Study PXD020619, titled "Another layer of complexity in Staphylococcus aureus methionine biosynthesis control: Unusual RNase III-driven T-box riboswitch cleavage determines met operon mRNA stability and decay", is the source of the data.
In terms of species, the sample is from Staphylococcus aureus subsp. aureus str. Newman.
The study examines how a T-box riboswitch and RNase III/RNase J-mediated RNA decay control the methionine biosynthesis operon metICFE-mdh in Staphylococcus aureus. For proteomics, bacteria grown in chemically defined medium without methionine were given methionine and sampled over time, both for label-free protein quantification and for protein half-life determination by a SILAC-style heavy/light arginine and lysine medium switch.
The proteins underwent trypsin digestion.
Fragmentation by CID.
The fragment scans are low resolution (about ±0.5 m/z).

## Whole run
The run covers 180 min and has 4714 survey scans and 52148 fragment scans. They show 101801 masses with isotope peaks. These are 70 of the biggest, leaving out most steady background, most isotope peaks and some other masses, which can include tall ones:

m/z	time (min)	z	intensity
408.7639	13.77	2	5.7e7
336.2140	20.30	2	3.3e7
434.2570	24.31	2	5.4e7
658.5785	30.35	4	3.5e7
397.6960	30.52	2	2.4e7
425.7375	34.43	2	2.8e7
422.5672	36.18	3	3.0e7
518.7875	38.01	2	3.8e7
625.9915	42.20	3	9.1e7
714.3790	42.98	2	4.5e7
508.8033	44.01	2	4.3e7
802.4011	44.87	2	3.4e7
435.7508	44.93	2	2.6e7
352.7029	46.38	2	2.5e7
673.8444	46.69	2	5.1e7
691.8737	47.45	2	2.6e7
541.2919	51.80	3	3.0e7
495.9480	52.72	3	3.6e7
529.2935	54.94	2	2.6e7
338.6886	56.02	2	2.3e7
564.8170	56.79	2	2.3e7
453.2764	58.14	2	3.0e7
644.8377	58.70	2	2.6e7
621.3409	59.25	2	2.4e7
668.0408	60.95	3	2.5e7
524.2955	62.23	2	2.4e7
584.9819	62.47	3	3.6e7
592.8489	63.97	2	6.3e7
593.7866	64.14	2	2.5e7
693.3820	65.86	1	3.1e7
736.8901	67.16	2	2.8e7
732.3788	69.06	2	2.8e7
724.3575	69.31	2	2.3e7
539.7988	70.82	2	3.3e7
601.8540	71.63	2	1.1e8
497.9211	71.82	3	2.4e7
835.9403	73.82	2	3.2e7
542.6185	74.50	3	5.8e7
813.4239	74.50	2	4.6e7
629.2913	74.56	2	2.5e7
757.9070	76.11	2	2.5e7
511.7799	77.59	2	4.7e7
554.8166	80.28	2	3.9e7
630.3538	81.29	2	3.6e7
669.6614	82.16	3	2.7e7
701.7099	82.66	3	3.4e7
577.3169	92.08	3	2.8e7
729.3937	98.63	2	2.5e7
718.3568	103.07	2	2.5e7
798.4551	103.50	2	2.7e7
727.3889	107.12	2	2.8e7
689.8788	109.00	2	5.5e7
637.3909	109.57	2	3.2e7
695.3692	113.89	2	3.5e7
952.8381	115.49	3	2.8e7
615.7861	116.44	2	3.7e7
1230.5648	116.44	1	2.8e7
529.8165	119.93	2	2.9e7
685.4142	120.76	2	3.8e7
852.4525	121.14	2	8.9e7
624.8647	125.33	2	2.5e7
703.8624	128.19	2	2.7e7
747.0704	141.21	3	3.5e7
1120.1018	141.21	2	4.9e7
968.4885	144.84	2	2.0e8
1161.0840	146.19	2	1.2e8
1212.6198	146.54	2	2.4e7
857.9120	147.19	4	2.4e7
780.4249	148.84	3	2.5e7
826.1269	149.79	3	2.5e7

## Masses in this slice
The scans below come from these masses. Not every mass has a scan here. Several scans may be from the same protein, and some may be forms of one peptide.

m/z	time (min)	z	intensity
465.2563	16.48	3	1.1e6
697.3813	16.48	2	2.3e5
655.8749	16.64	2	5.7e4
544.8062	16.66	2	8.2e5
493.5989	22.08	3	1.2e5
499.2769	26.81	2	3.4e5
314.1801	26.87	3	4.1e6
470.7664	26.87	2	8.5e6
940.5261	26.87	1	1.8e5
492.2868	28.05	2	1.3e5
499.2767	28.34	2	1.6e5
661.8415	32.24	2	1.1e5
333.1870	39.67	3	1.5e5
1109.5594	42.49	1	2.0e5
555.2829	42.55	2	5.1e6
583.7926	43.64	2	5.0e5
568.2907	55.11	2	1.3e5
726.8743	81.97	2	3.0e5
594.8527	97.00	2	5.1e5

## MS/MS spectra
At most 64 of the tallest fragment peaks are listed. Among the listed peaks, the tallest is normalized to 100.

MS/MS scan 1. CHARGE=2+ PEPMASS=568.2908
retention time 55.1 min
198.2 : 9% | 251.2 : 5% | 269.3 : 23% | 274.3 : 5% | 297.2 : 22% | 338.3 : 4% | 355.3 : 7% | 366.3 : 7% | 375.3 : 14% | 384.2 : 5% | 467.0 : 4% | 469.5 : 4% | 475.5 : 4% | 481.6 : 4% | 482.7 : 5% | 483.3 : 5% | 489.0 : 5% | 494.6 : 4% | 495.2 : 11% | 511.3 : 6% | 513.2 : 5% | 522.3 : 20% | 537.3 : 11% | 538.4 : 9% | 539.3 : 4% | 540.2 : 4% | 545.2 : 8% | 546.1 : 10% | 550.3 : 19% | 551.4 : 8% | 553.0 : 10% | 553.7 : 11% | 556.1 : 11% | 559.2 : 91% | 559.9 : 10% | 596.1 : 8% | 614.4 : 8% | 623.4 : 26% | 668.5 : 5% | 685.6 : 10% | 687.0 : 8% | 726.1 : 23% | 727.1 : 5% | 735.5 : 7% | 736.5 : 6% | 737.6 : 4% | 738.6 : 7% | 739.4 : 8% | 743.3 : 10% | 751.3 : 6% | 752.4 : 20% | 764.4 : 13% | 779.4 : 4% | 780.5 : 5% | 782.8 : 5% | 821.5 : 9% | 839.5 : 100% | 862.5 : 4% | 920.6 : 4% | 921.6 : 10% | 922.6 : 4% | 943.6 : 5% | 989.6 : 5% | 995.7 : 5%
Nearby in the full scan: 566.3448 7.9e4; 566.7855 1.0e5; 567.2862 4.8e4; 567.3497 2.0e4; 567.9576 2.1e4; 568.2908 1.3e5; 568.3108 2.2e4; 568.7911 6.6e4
Sequence: [Delta:H(2)C(2)]-GGGVSETFTVR
Assignment confidence: moderate
Protein: Large ribosomal subunit protein bL19 (rplS, A6QGE1), if the peptide is right
Fragment annotation:
274.3	y2
375.3	y3
522.3	y4
623.4	y5
752.4	y6
839.5	y7
198.2	b3
297.2	b4
384.2	b5
513.2	b6
614.4	b7
862.5	b9
735.5	y6-NH3
821.5	y7-H2O
366.3	b5-H2O
495.2	b6-H2O
743.3	b8-H2O
269.3	a4
559.2	precursor-H2O 2+

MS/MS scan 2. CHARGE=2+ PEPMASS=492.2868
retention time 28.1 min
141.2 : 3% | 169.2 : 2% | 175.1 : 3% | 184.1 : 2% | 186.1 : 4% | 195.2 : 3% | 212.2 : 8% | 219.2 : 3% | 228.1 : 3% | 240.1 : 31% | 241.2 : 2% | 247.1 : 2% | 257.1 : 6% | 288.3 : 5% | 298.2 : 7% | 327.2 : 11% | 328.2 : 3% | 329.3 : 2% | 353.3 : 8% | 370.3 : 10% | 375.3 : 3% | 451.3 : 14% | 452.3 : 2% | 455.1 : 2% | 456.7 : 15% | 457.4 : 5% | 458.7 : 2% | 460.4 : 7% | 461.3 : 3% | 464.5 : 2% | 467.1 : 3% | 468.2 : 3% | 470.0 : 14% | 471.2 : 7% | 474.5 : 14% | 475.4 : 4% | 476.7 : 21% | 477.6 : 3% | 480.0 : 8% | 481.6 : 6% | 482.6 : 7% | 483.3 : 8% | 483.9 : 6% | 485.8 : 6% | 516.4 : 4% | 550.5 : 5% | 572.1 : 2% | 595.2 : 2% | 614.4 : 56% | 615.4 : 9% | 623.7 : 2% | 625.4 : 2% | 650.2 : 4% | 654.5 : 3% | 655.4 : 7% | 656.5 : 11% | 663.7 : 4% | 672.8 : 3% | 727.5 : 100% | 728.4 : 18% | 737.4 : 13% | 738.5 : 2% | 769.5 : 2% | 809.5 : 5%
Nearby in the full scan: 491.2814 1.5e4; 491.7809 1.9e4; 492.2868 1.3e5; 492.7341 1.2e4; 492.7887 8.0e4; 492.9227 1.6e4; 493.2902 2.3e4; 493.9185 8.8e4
Sequence: AK[Carbamidomethyl]LYYLR
Assignment confidence: moderate
Other candidates: [Carbamidomethyl]-AKLYYLR, very weak
Protein: Large ribosomal subunit protein bL19 (rplS, A6QGE1)
Fragment annotation, assuming the first:
175.1	y1
288.3	y2
451.3	y3
614.4	y4
727.5	y5
456.7	y6 2+
257.1	b2
370.3	b3
809.5	b6
240.1	b2-NH3
353.3	b3-NH3
452.3	y3 iso1
615.4	y4 iso1
728.4	y5 iso1

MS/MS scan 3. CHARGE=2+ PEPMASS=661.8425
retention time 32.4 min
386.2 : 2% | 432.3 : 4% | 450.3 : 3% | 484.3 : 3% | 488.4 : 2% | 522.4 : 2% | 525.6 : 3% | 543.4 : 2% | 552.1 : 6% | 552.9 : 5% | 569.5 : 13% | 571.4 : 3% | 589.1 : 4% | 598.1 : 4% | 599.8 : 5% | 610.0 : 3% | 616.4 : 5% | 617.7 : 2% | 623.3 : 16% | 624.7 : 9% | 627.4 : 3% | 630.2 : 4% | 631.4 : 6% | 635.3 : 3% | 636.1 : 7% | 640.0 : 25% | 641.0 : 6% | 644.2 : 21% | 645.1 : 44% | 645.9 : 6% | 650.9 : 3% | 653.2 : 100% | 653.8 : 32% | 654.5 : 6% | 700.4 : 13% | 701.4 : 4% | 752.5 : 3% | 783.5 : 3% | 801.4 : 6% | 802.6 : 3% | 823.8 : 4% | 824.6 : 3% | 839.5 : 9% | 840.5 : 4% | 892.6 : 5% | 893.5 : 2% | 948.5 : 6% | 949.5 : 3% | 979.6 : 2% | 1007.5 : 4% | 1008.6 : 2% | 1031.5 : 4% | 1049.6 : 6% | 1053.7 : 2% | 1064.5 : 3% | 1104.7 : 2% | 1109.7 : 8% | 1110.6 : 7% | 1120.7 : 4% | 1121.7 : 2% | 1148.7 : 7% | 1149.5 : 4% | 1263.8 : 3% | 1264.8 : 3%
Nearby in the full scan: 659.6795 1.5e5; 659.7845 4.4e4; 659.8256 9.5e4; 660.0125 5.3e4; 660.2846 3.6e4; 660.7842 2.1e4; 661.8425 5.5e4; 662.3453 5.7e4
Sequence: [Carbamidomethyl]-RGGGVSETFTVR
Assignment confidence: weak
Protein: Large ribosomal subunit protein bL19 (rplS, A6QGE1), if the peptide is right
Fragment annotation:
522.4	y4
623.3	y5
752.5	y6
839.5	y7
1109.7	y11
484.3	b5
571.4	b6
700.4	b7
801.4	b8
948.5	b9
1049.6	b10
1148.7	b11
783.5	b8-H2O
1031.5	b10-H2O
653.2	precursor-H2O 2+
701.4	b7 iso1
802.6	b8 iso1
840.5	y7 iso1
949.5	b9 iso1
1110.6	y11 iso1
1149.5	b11 iso1

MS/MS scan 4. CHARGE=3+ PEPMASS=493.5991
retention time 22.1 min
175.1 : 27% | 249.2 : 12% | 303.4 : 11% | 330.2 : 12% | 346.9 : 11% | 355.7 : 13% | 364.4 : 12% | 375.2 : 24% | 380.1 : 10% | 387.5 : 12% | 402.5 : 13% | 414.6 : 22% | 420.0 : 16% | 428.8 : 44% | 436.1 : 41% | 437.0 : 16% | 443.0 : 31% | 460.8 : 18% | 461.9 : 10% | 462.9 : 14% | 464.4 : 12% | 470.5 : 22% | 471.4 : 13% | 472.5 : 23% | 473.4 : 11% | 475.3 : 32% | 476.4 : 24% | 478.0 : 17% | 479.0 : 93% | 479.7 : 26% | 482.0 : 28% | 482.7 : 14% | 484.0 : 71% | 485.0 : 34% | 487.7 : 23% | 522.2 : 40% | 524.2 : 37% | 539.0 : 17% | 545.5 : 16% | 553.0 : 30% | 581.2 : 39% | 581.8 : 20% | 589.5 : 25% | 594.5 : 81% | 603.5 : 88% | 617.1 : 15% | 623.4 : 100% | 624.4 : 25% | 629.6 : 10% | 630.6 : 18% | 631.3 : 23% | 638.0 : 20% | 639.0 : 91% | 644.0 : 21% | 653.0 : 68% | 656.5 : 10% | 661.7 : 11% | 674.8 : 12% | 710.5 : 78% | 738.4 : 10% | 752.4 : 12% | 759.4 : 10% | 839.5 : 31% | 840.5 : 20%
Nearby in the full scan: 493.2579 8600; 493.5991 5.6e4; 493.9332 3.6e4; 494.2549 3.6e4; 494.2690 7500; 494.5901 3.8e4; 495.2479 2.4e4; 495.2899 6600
Sequence: [Carbamidomethyl]-RRGGGVSETFTVR
Assignment confidence: weak
Protein: Large ribosomal subunit protein bL19 (rplS, A6QGE1), if the peptide is right
Fragment annotation:
175.1	y1
375.2	y3
522.2	y4
623.4	y5
752.4	y6
839.5	y7
364.4	b7 2+
428.8	b8 2+
479.0	b9 2+
553.0	b10 2+
603.5	b11 2+
653.0	b12 2+
487.7	precursor-H2O 3+
624.4	y5 iso1
840.5	y7 iso1

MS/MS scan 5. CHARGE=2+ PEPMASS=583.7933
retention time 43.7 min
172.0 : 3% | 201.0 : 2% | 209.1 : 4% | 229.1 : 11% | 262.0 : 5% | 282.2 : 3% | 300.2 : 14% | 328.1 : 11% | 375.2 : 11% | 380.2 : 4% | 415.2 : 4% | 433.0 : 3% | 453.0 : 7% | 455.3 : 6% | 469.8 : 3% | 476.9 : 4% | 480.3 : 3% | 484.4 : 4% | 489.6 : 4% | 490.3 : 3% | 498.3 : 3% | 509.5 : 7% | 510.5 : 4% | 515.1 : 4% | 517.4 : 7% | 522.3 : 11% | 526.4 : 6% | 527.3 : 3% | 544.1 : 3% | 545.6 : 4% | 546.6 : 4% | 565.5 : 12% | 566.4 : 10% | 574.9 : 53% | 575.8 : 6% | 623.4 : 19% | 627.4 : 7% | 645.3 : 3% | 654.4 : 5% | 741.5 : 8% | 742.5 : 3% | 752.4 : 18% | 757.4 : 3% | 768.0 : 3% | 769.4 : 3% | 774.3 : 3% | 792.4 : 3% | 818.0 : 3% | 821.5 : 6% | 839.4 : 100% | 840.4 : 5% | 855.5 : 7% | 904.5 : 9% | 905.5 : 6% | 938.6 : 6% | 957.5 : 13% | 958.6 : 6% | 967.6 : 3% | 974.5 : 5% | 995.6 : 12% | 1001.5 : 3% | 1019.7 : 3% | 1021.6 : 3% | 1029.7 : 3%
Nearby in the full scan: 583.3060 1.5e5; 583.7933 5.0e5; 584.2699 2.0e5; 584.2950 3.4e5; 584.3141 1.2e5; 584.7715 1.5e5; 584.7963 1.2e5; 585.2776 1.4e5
Sequence: [Carbamidomethyl]-GGGVSETFTVR
Assignment confidence: weak
Protein: Large ribosomal subunit protein bL19 (rplS, A6QGE1), if the peptide is right
Fragment annotation:
375.2	y3
522.3	y4
623.4	y5
752.4	y6
839.4	y7
938.6	y8
469.8	y8 2+
995.6	y9
498.3	y9 2+
229.1	b3
328.1	b4
415.2	b5
645.3	b7
792.4	b8
821.5	y7-H2O
627.4	b7-H2O
774.3	b8-H2O
974.5	b10-H2O
300.2	a4
574.9	precursor-H2O 2+
840.4	y7 iso1

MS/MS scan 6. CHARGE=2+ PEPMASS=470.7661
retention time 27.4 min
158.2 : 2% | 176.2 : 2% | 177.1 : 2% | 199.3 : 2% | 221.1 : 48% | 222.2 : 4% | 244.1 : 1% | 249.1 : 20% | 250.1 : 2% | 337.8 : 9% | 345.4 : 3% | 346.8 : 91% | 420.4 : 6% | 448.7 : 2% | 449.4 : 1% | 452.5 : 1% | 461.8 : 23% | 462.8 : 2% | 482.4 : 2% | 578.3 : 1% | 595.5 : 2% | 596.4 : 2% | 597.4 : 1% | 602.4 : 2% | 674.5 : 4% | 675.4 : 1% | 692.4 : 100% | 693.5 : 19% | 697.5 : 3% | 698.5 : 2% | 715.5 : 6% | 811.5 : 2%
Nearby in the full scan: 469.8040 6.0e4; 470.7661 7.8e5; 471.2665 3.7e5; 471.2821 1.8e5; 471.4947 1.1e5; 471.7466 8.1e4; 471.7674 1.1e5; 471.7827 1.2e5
Sequence: TFPLHTPK
Assignment confidence: very strong
Protein: Large ribosomal subunit protein bL19 (rplS, A6QGE1)
Fragment annotation:
345.4	y3
482.4	y4
692.4	y6
346.8	y6 2+
420.4	y7 2+
249.1	b2
697.5	b6
674.5	y6-H2O
337.8	y6-H2O 2+
221.1	a2
461.8	precursor-H2O 2+
693.5	y6 iso1
698.5	b6 iso1

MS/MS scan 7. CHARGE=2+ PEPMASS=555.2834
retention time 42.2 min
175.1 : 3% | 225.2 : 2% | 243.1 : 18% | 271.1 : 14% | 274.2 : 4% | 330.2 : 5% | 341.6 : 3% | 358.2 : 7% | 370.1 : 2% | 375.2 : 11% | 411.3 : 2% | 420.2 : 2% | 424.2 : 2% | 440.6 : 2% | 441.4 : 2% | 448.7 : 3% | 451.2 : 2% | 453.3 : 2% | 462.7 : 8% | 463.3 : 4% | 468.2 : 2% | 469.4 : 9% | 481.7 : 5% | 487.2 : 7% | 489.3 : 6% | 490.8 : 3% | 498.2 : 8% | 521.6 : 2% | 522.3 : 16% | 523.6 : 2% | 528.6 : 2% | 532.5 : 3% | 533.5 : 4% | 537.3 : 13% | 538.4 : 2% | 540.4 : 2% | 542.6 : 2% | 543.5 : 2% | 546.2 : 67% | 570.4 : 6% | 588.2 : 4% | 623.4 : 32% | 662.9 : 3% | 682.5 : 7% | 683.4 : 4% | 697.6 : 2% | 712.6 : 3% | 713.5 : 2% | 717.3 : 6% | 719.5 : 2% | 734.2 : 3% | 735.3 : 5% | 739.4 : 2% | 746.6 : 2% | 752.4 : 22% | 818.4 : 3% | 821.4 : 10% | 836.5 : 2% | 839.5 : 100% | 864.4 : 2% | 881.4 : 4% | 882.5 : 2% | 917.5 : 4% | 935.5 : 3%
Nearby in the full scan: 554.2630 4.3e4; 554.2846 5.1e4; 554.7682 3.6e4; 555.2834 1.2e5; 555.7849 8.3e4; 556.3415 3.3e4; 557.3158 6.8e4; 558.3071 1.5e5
Sequence: GGGVSETFTVR
Assignment confidence: very strong
Protein: Large ribosomal subunit protein bL19 (rplS, A6QGE1)
Fragment annotation:
175.1	y1
274.2	y2
375.2	y3
522.3	y4
623.4	y5
752.4	y6
839.5	y7
420.2	y7 2+
498.2	y9 2+
271.1	b4
487.2	b6
588.2	b7
836.5	b9
935.5	b10
821.4	y7-H2O
469.4	b6-H2O
717.3	b8-H2O
818.4	b9-H2O
917.5	b10-H2O
243.1	a4
330.2	a5
546.2	precursor-H2O 2+

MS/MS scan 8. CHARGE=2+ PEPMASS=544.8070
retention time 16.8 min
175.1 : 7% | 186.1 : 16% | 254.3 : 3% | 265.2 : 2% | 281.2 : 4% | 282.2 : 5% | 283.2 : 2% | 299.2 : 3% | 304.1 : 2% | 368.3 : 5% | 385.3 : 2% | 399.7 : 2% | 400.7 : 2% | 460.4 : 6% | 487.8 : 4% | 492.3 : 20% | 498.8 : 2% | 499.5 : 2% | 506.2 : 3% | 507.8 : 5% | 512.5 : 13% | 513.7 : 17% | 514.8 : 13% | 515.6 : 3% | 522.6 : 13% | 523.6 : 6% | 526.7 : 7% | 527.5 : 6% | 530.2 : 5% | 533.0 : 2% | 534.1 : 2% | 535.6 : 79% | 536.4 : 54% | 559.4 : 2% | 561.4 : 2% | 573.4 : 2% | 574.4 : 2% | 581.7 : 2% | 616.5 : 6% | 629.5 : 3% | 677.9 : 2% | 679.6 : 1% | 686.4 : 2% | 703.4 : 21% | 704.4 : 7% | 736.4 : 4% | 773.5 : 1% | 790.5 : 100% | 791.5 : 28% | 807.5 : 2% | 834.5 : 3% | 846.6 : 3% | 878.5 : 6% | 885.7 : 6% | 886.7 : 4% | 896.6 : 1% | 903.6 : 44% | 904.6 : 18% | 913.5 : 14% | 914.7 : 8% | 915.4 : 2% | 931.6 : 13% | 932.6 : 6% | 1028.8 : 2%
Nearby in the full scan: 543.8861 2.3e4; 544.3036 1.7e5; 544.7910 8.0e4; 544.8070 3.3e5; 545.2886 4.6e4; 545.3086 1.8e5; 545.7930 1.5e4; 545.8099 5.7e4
Sequence: [Carbamidomethyl]-KISSGVGVER
Assignment confidence: weak
Other candidates: K[Carbamidomethyl]ISSGVGVER, very weak
Protein: Large ribosomal subunit protein bL19 (rplS, A6QGE1)
Fragment annotation, assuming the first:
175.1	y1
304.1	y2
460.4	y4
616.5	y6
703.4	y7
790.5	y8
903.6	y9
186.1	b1
299.2	b2
530.2	b5
629.5	b6
385.3	y3-H2O
885.7	y9-H2O
281.2	b2-H2O
282.2	b2-NH3
368.3	b3-H2O
512.5	b5-H2O
535.6	precursor-H2O 2+
704.4	y7 iso1
791.5	y8 iso1
886.7	y9-H2O iso1
904.6	y9 iso1

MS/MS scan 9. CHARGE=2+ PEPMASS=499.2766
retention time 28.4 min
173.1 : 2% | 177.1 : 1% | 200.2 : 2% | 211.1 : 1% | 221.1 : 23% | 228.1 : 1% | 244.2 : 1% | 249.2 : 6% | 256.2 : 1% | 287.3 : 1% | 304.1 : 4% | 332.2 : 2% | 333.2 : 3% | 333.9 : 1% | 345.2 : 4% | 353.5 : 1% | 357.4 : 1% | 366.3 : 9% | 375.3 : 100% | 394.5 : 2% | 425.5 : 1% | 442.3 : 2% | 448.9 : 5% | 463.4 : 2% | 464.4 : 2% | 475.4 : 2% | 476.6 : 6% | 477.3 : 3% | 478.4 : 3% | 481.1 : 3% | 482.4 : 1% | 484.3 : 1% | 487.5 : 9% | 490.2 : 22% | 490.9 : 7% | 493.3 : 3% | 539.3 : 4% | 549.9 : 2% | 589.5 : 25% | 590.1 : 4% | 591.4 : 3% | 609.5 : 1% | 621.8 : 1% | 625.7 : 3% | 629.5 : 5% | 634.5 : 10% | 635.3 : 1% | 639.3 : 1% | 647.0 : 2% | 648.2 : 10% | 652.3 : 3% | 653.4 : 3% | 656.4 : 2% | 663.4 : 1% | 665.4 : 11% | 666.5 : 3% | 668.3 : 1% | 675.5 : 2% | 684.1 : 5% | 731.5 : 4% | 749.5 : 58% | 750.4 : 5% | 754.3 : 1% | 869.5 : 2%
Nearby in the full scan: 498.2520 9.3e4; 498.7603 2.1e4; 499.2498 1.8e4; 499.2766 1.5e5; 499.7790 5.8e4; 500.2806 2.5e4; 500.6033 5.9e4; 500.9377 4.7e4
Against scan 6, this peptide measures about 57.02 Da heavier. Shared peaks include scan 6's b2 and y3. Shifted by that mass, divided by the ion's charge: that scan's y4 to 539.3, y6 to 749.5, y6 2+ to 375.3, y7 2+ to 448.9.
Sequence: TFPLH[Carbamidomethyl]TPK
Assignment confidence: moderate
Protein: Large ribosomal subunit protein bL19 (rplS, A6QGE1), if the peptide is right
Fragment annotation:
345.2	y3
539.3	y4
652.3	y5
749.5	y6
375.3	y6 2+
448.9	y7 2+
249.2	b2
731.5	y6-H2O
366.3	y6-H2O 2+
221.1	a2
490.2	precursor-H2O 2+
750.4	y6 iso1

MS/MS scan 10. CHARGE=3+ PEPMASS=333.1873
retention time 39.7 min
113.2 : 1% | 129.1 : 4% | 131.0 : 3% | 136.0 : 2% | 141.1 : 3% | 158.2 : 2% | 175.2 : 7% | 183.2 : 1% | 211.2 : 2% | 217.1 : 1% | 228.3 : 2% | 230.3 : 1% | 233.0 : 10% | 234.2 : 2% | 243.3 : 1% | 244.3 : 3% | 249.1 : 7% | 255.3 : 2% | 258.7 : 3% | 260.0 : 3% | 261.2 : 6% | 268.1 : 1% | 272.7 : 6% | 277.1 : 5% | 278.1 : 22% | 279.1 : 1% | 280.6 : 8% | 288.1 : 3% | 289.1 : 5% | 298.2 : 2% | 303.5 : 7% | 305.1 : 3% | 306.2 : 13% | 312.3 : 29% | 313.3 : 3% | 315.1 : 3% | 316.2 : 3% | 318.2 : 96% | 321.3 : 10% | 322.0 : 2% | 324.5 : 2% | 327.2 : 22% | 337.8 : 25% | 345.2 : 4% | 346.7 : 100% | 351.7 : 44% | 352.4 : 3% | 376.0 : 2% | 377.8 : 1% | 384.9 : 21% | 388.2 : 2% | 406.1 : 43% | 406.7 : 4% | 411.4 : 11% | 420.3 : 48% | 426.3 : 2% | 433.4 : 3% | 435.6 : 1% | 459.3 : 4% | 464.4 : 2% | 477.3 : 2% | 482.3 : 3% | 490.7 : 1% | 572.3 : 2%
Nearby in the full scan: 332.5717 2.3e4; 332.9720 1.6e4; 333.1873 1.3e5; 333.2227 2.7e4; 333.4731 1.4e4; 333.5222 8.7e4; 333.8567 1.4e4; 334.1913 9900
Compared with scan 6, this peptide measures about 57.02 Da heavier. The peaks in common include scan 6's y3, y4, y6 2+ and y7 2+. Shifted by that mass: that scan's b2 to 306.2.
Sequence: [Carbamidomethyl]-TFPLHTPK
Assignment confidence: moderate
Protein: Large ribosomal subunit protein bL19 (rplS, A6QGE1), if the peptide is right
Fragment annotation:
244.3	y2
345.2	y3
482.3	y4
346.7	y6 2+
420.3	y7 2+
280.6	y7 3+
306.2	b2
337.8	y6-H2O 2+
411.4	y7-H2O 2+
288.1	b2-H2O
318.2	b5-H2O 2+
131.0	a1
278.1	a2

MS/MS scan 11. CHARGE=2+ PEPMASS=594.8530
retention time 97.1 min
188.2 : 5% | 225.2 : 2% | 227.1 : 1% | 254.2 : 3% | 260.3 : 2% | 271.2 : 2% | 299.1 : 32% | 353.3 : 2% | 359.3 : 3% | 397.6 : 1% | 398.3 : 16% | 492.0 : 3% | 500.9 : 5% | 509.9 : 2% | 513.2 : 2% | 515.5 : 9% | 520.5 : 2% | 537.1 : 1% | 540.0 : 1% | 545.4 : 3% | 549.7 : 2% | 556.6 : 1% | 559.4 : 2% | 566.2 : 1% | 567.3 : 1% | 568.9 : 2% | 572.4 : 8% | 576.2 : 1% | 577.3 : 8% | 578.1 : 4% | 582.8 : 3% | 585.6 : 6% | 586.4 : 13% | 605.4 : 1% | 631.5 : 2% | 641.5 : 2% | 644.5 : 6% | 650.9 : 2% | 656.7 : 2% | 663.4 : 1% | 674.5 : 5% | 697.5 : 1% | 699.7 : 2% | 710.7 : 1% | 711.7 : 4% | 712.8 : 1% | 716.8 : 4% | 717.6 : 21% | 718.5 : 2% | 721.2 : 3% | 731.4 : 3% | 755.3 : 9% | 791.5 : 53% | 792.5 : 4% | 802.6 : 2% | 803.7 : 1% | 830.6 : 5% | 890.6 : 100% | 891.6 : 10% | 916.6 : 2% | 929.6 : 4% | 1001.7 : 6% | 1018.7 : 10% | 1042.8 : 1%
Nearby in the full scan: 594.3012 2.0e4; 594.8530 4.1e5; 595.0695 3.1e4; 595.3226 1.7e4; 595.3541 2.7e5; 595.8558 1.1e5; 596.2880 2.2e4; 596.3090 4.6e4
Sequence: [Carbamidomethyl]-IQVFEGVVIK
Assignment confidence: strong
Protein: Large ribosomal subunit protein bL19 (rplS, A6QGE1)
Fragment annotation:
359.3	y3
515.5	y5
644.5	y6
791.5	y7
890.6	y8
1018.7	y9
509.9	y9 2+
299.1	b2
398.3	b3
545.4	b4
674.5	b5
731.4	b6
830.6	b7
929.6	b8
1001.7	y9-NH3
500.9	y9-H2O 2+
792.5	y7 iso1
891.6	y8 iso1

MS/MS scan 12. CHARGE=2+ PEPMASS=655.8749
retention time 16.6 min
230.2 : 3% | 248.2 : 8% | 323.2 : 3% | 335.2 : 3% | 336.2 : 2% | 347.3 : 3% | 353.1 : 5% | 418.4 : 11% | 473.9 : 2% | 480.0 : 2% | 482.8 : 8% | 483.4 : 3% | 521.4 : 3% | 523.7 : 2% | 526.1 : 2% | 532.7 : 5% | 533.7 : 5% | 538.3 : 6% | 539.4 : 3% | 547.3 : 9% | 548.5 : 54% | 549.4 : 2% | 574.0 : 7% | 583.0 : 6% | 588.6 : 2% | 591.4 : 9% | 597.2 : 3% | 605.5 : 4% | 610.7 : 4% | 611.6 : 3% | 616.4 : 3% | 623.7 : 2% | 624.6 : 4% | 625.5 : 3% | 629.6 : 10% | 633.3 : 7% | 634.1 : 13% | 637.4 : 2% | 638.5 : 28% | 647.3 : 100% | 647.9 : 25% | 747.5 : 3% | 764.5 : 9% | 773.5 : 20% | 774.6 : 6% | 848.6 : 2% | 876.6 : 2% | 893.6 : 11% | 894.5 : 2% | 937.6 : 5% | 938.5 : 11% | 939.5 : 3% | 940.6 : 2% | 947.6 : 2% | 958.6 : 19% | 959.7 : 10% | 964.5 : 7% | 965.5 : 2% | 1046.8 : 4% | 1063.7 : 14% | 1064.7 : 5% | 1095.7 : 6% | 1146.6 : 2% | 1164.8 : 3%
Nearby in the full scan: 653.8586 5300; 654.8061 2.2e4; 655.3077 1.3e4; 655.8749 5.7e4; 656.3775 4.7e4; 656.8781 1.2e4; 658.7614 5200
Sequence: TNHK[Carbamidomethyl]LIEAVTK
Assignment confidence: strong
Protein: Large ribosomal subunit protein bL19 (rplS, A6QGE1)
Fragment annotation:
248.2	y2
347.3	y3
418.4	y4
547.3	y5
773.5	y7
958.6	y8
480.0	y8 2+
1095.7	y9
548.5	y9 2+
605.5	y10 2+
353.1	b3
538.3	b4
764.5	b6
893.6	b7
964.5	b8
1063.7	b9
1164.8	b10
230.2	y2-H2O
335.2	b3-H2O
521.4	b4-NH3
747.5	b6-NH3
876.6	b7-NH3
947.6	b8-NH3
647.3	precursor-H2O 2+
539.4	b4 iso1
774.6	y7 iso1
894.5	b7 iso1
959.7	y8 iso1
965.5	b8 iso1
1064.7	b9 iso1

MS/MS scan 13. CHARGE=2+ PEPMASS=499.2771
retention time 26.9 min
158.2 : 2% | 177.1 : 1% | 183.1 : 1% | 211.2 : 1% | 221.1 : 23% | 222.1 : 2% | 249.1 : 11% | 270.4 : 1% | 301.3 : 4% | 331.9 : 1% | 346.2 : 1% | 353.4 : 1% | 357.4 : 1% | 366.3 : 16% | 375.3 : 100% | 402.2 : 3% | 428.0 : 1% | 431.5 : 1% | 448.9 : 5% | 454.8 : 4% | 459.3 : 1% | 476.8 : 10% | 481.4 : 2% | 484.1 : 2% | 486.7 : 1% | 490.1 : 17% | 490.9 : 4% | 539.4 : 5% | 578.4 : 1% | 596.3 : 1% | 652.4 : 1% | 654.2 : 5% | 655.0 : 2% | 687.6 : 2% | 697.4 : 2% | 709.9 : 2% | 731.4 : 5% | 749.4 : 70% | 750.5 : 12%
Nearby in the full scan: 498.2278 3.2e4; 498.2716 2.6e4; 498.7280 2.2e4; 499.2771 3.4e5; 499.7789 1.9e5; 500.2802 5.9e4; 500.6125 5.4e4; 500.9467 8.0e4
Sequence: no peptide assigned

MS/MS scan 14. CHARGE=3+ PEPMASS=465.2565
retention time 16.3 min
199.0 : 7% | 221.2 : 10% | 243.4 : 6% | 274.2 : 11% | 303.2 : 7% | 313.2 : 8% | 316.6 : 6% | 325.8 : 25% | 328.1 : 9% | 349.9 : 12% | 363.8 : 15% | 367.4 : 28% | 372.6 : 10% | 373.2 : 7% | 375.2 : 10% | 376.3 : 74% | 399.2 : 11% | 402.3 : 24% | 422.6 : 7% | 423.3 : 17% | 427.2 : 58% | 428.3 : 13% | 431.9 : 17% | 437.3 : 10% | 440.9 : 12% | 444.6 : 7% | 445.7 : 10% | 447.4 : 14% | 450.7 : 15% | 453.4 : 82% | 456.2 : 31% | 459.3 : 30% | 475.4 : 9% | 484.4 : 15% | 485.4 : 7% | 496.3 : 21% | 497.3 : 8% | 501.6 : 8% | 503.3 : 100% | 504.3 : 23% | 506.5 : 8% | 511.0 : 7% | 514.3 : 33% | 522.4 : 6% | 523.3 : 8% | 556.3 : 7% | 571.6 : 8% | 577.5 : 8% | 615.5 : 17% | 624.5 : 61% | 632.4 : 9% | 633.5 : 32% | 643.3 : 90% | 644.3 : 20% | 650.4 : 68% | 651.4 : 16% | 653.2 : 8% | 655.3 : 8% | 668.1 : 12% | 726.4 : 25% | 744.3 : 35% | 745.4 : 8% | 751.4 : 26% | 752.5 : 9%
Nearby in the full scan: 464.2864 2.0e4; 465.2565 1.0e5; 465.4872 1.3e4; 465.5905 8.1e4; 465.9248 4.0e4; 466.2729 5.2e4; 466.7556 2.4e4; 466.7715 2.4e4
Sequence: RGGGVSETFTVRK
Assignment confidence: very strong
Protein: Large ribosomal subunit protein bL19 (rplS, A6QGE1)
Fragment annotation:
303.2	y2
402.3	y3
503.3	y4
650.4	y5
325.8	y5 2+
751.4	y6
376.3	y6 2+
440.9	y7 2+
484.4	y8 2+
328.1	b4
427.2	b5
514.3	b6
643.3	b7
744.3	b8
624.5	b12 2+
632.4	y5-H2O
313.2	b7-H2O 2+
363.8	b8-H2O 2+
615.5	b12-H2O 2+
399.2	a5
459.3	precursor-H2O 3+
428.3	b5 iso1
504.3	y4 iso1
644.3	b7 iso1
651.4	y5 iso1
745.4	b8 iso1
752.5	y6 iso1

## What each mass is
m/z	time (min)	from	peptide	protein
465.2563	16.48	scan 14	RGGGVSETFTVRK	rplS
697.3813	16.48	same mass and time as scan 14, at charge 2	RGGGVSETFTVRK	rplS
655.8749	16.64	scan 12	TNHK[Carbamidomethyl]LIEAVTK	rplS
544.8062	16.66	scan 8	[Carbamidomethyl]-KISSGVGVER (site uncertain)	rplS
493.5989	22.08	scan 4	[Carbamidomethyl]-RRGGGVSETFTVR (only a guess)	rplS, if the peptide is right
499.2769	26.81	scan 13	unlabelled	-
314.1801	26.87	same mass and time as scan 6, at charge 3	TFPLHTPK	rplS
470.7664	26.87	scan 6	TFPLHTPK	rplS
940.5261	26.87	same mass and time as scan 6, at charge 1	TFPLHTPK	rplS
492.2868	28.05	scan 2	AK[Carbamidomethyl]LYYLR (site uncertain)	rplS
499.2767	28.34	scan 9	TFPLH[Carbamidomethyl]TPK (uncertain)	rplS, if the peptide is right
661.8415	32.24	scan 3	[Carbamidomethyl]-RGGGVSETFTVR (only a guess)	rplS, if the peptide is right
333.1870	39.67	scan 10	[Carbamidomethyl]-TFPLHTPK (uncertain)	rplS, if the peptide is right
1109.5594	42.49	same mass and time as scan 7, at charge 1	GGGVSETFTVR	rplS
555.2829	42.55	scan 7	GGGVSETFTVR	rplS
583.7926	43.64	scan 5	[Carbamidomethyl]-GGGVSETFTVR (uncertain)	rplS, if the peptide is right
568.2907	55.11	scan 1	[Delta:H(2)C(2)]-GGGVSETFTVR (uncertain)	rplS, if the peptide is right
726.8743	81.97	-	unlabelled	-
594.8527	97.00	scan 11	[Carbamidomethyl]-IQVFEGVVIK	rplS

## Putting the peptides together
- Scans 2, 6, 7, 8, 11, 12 and 14: 7 peptides of Large ribosomal subunit protein bL19 (rplS, A6QGE1). These scans cover residues 2-12, 42-51, 53-82 and 97-103 of its 116 residues. Scans 1, 3, 4, 5, 9 and 10 may belong here too.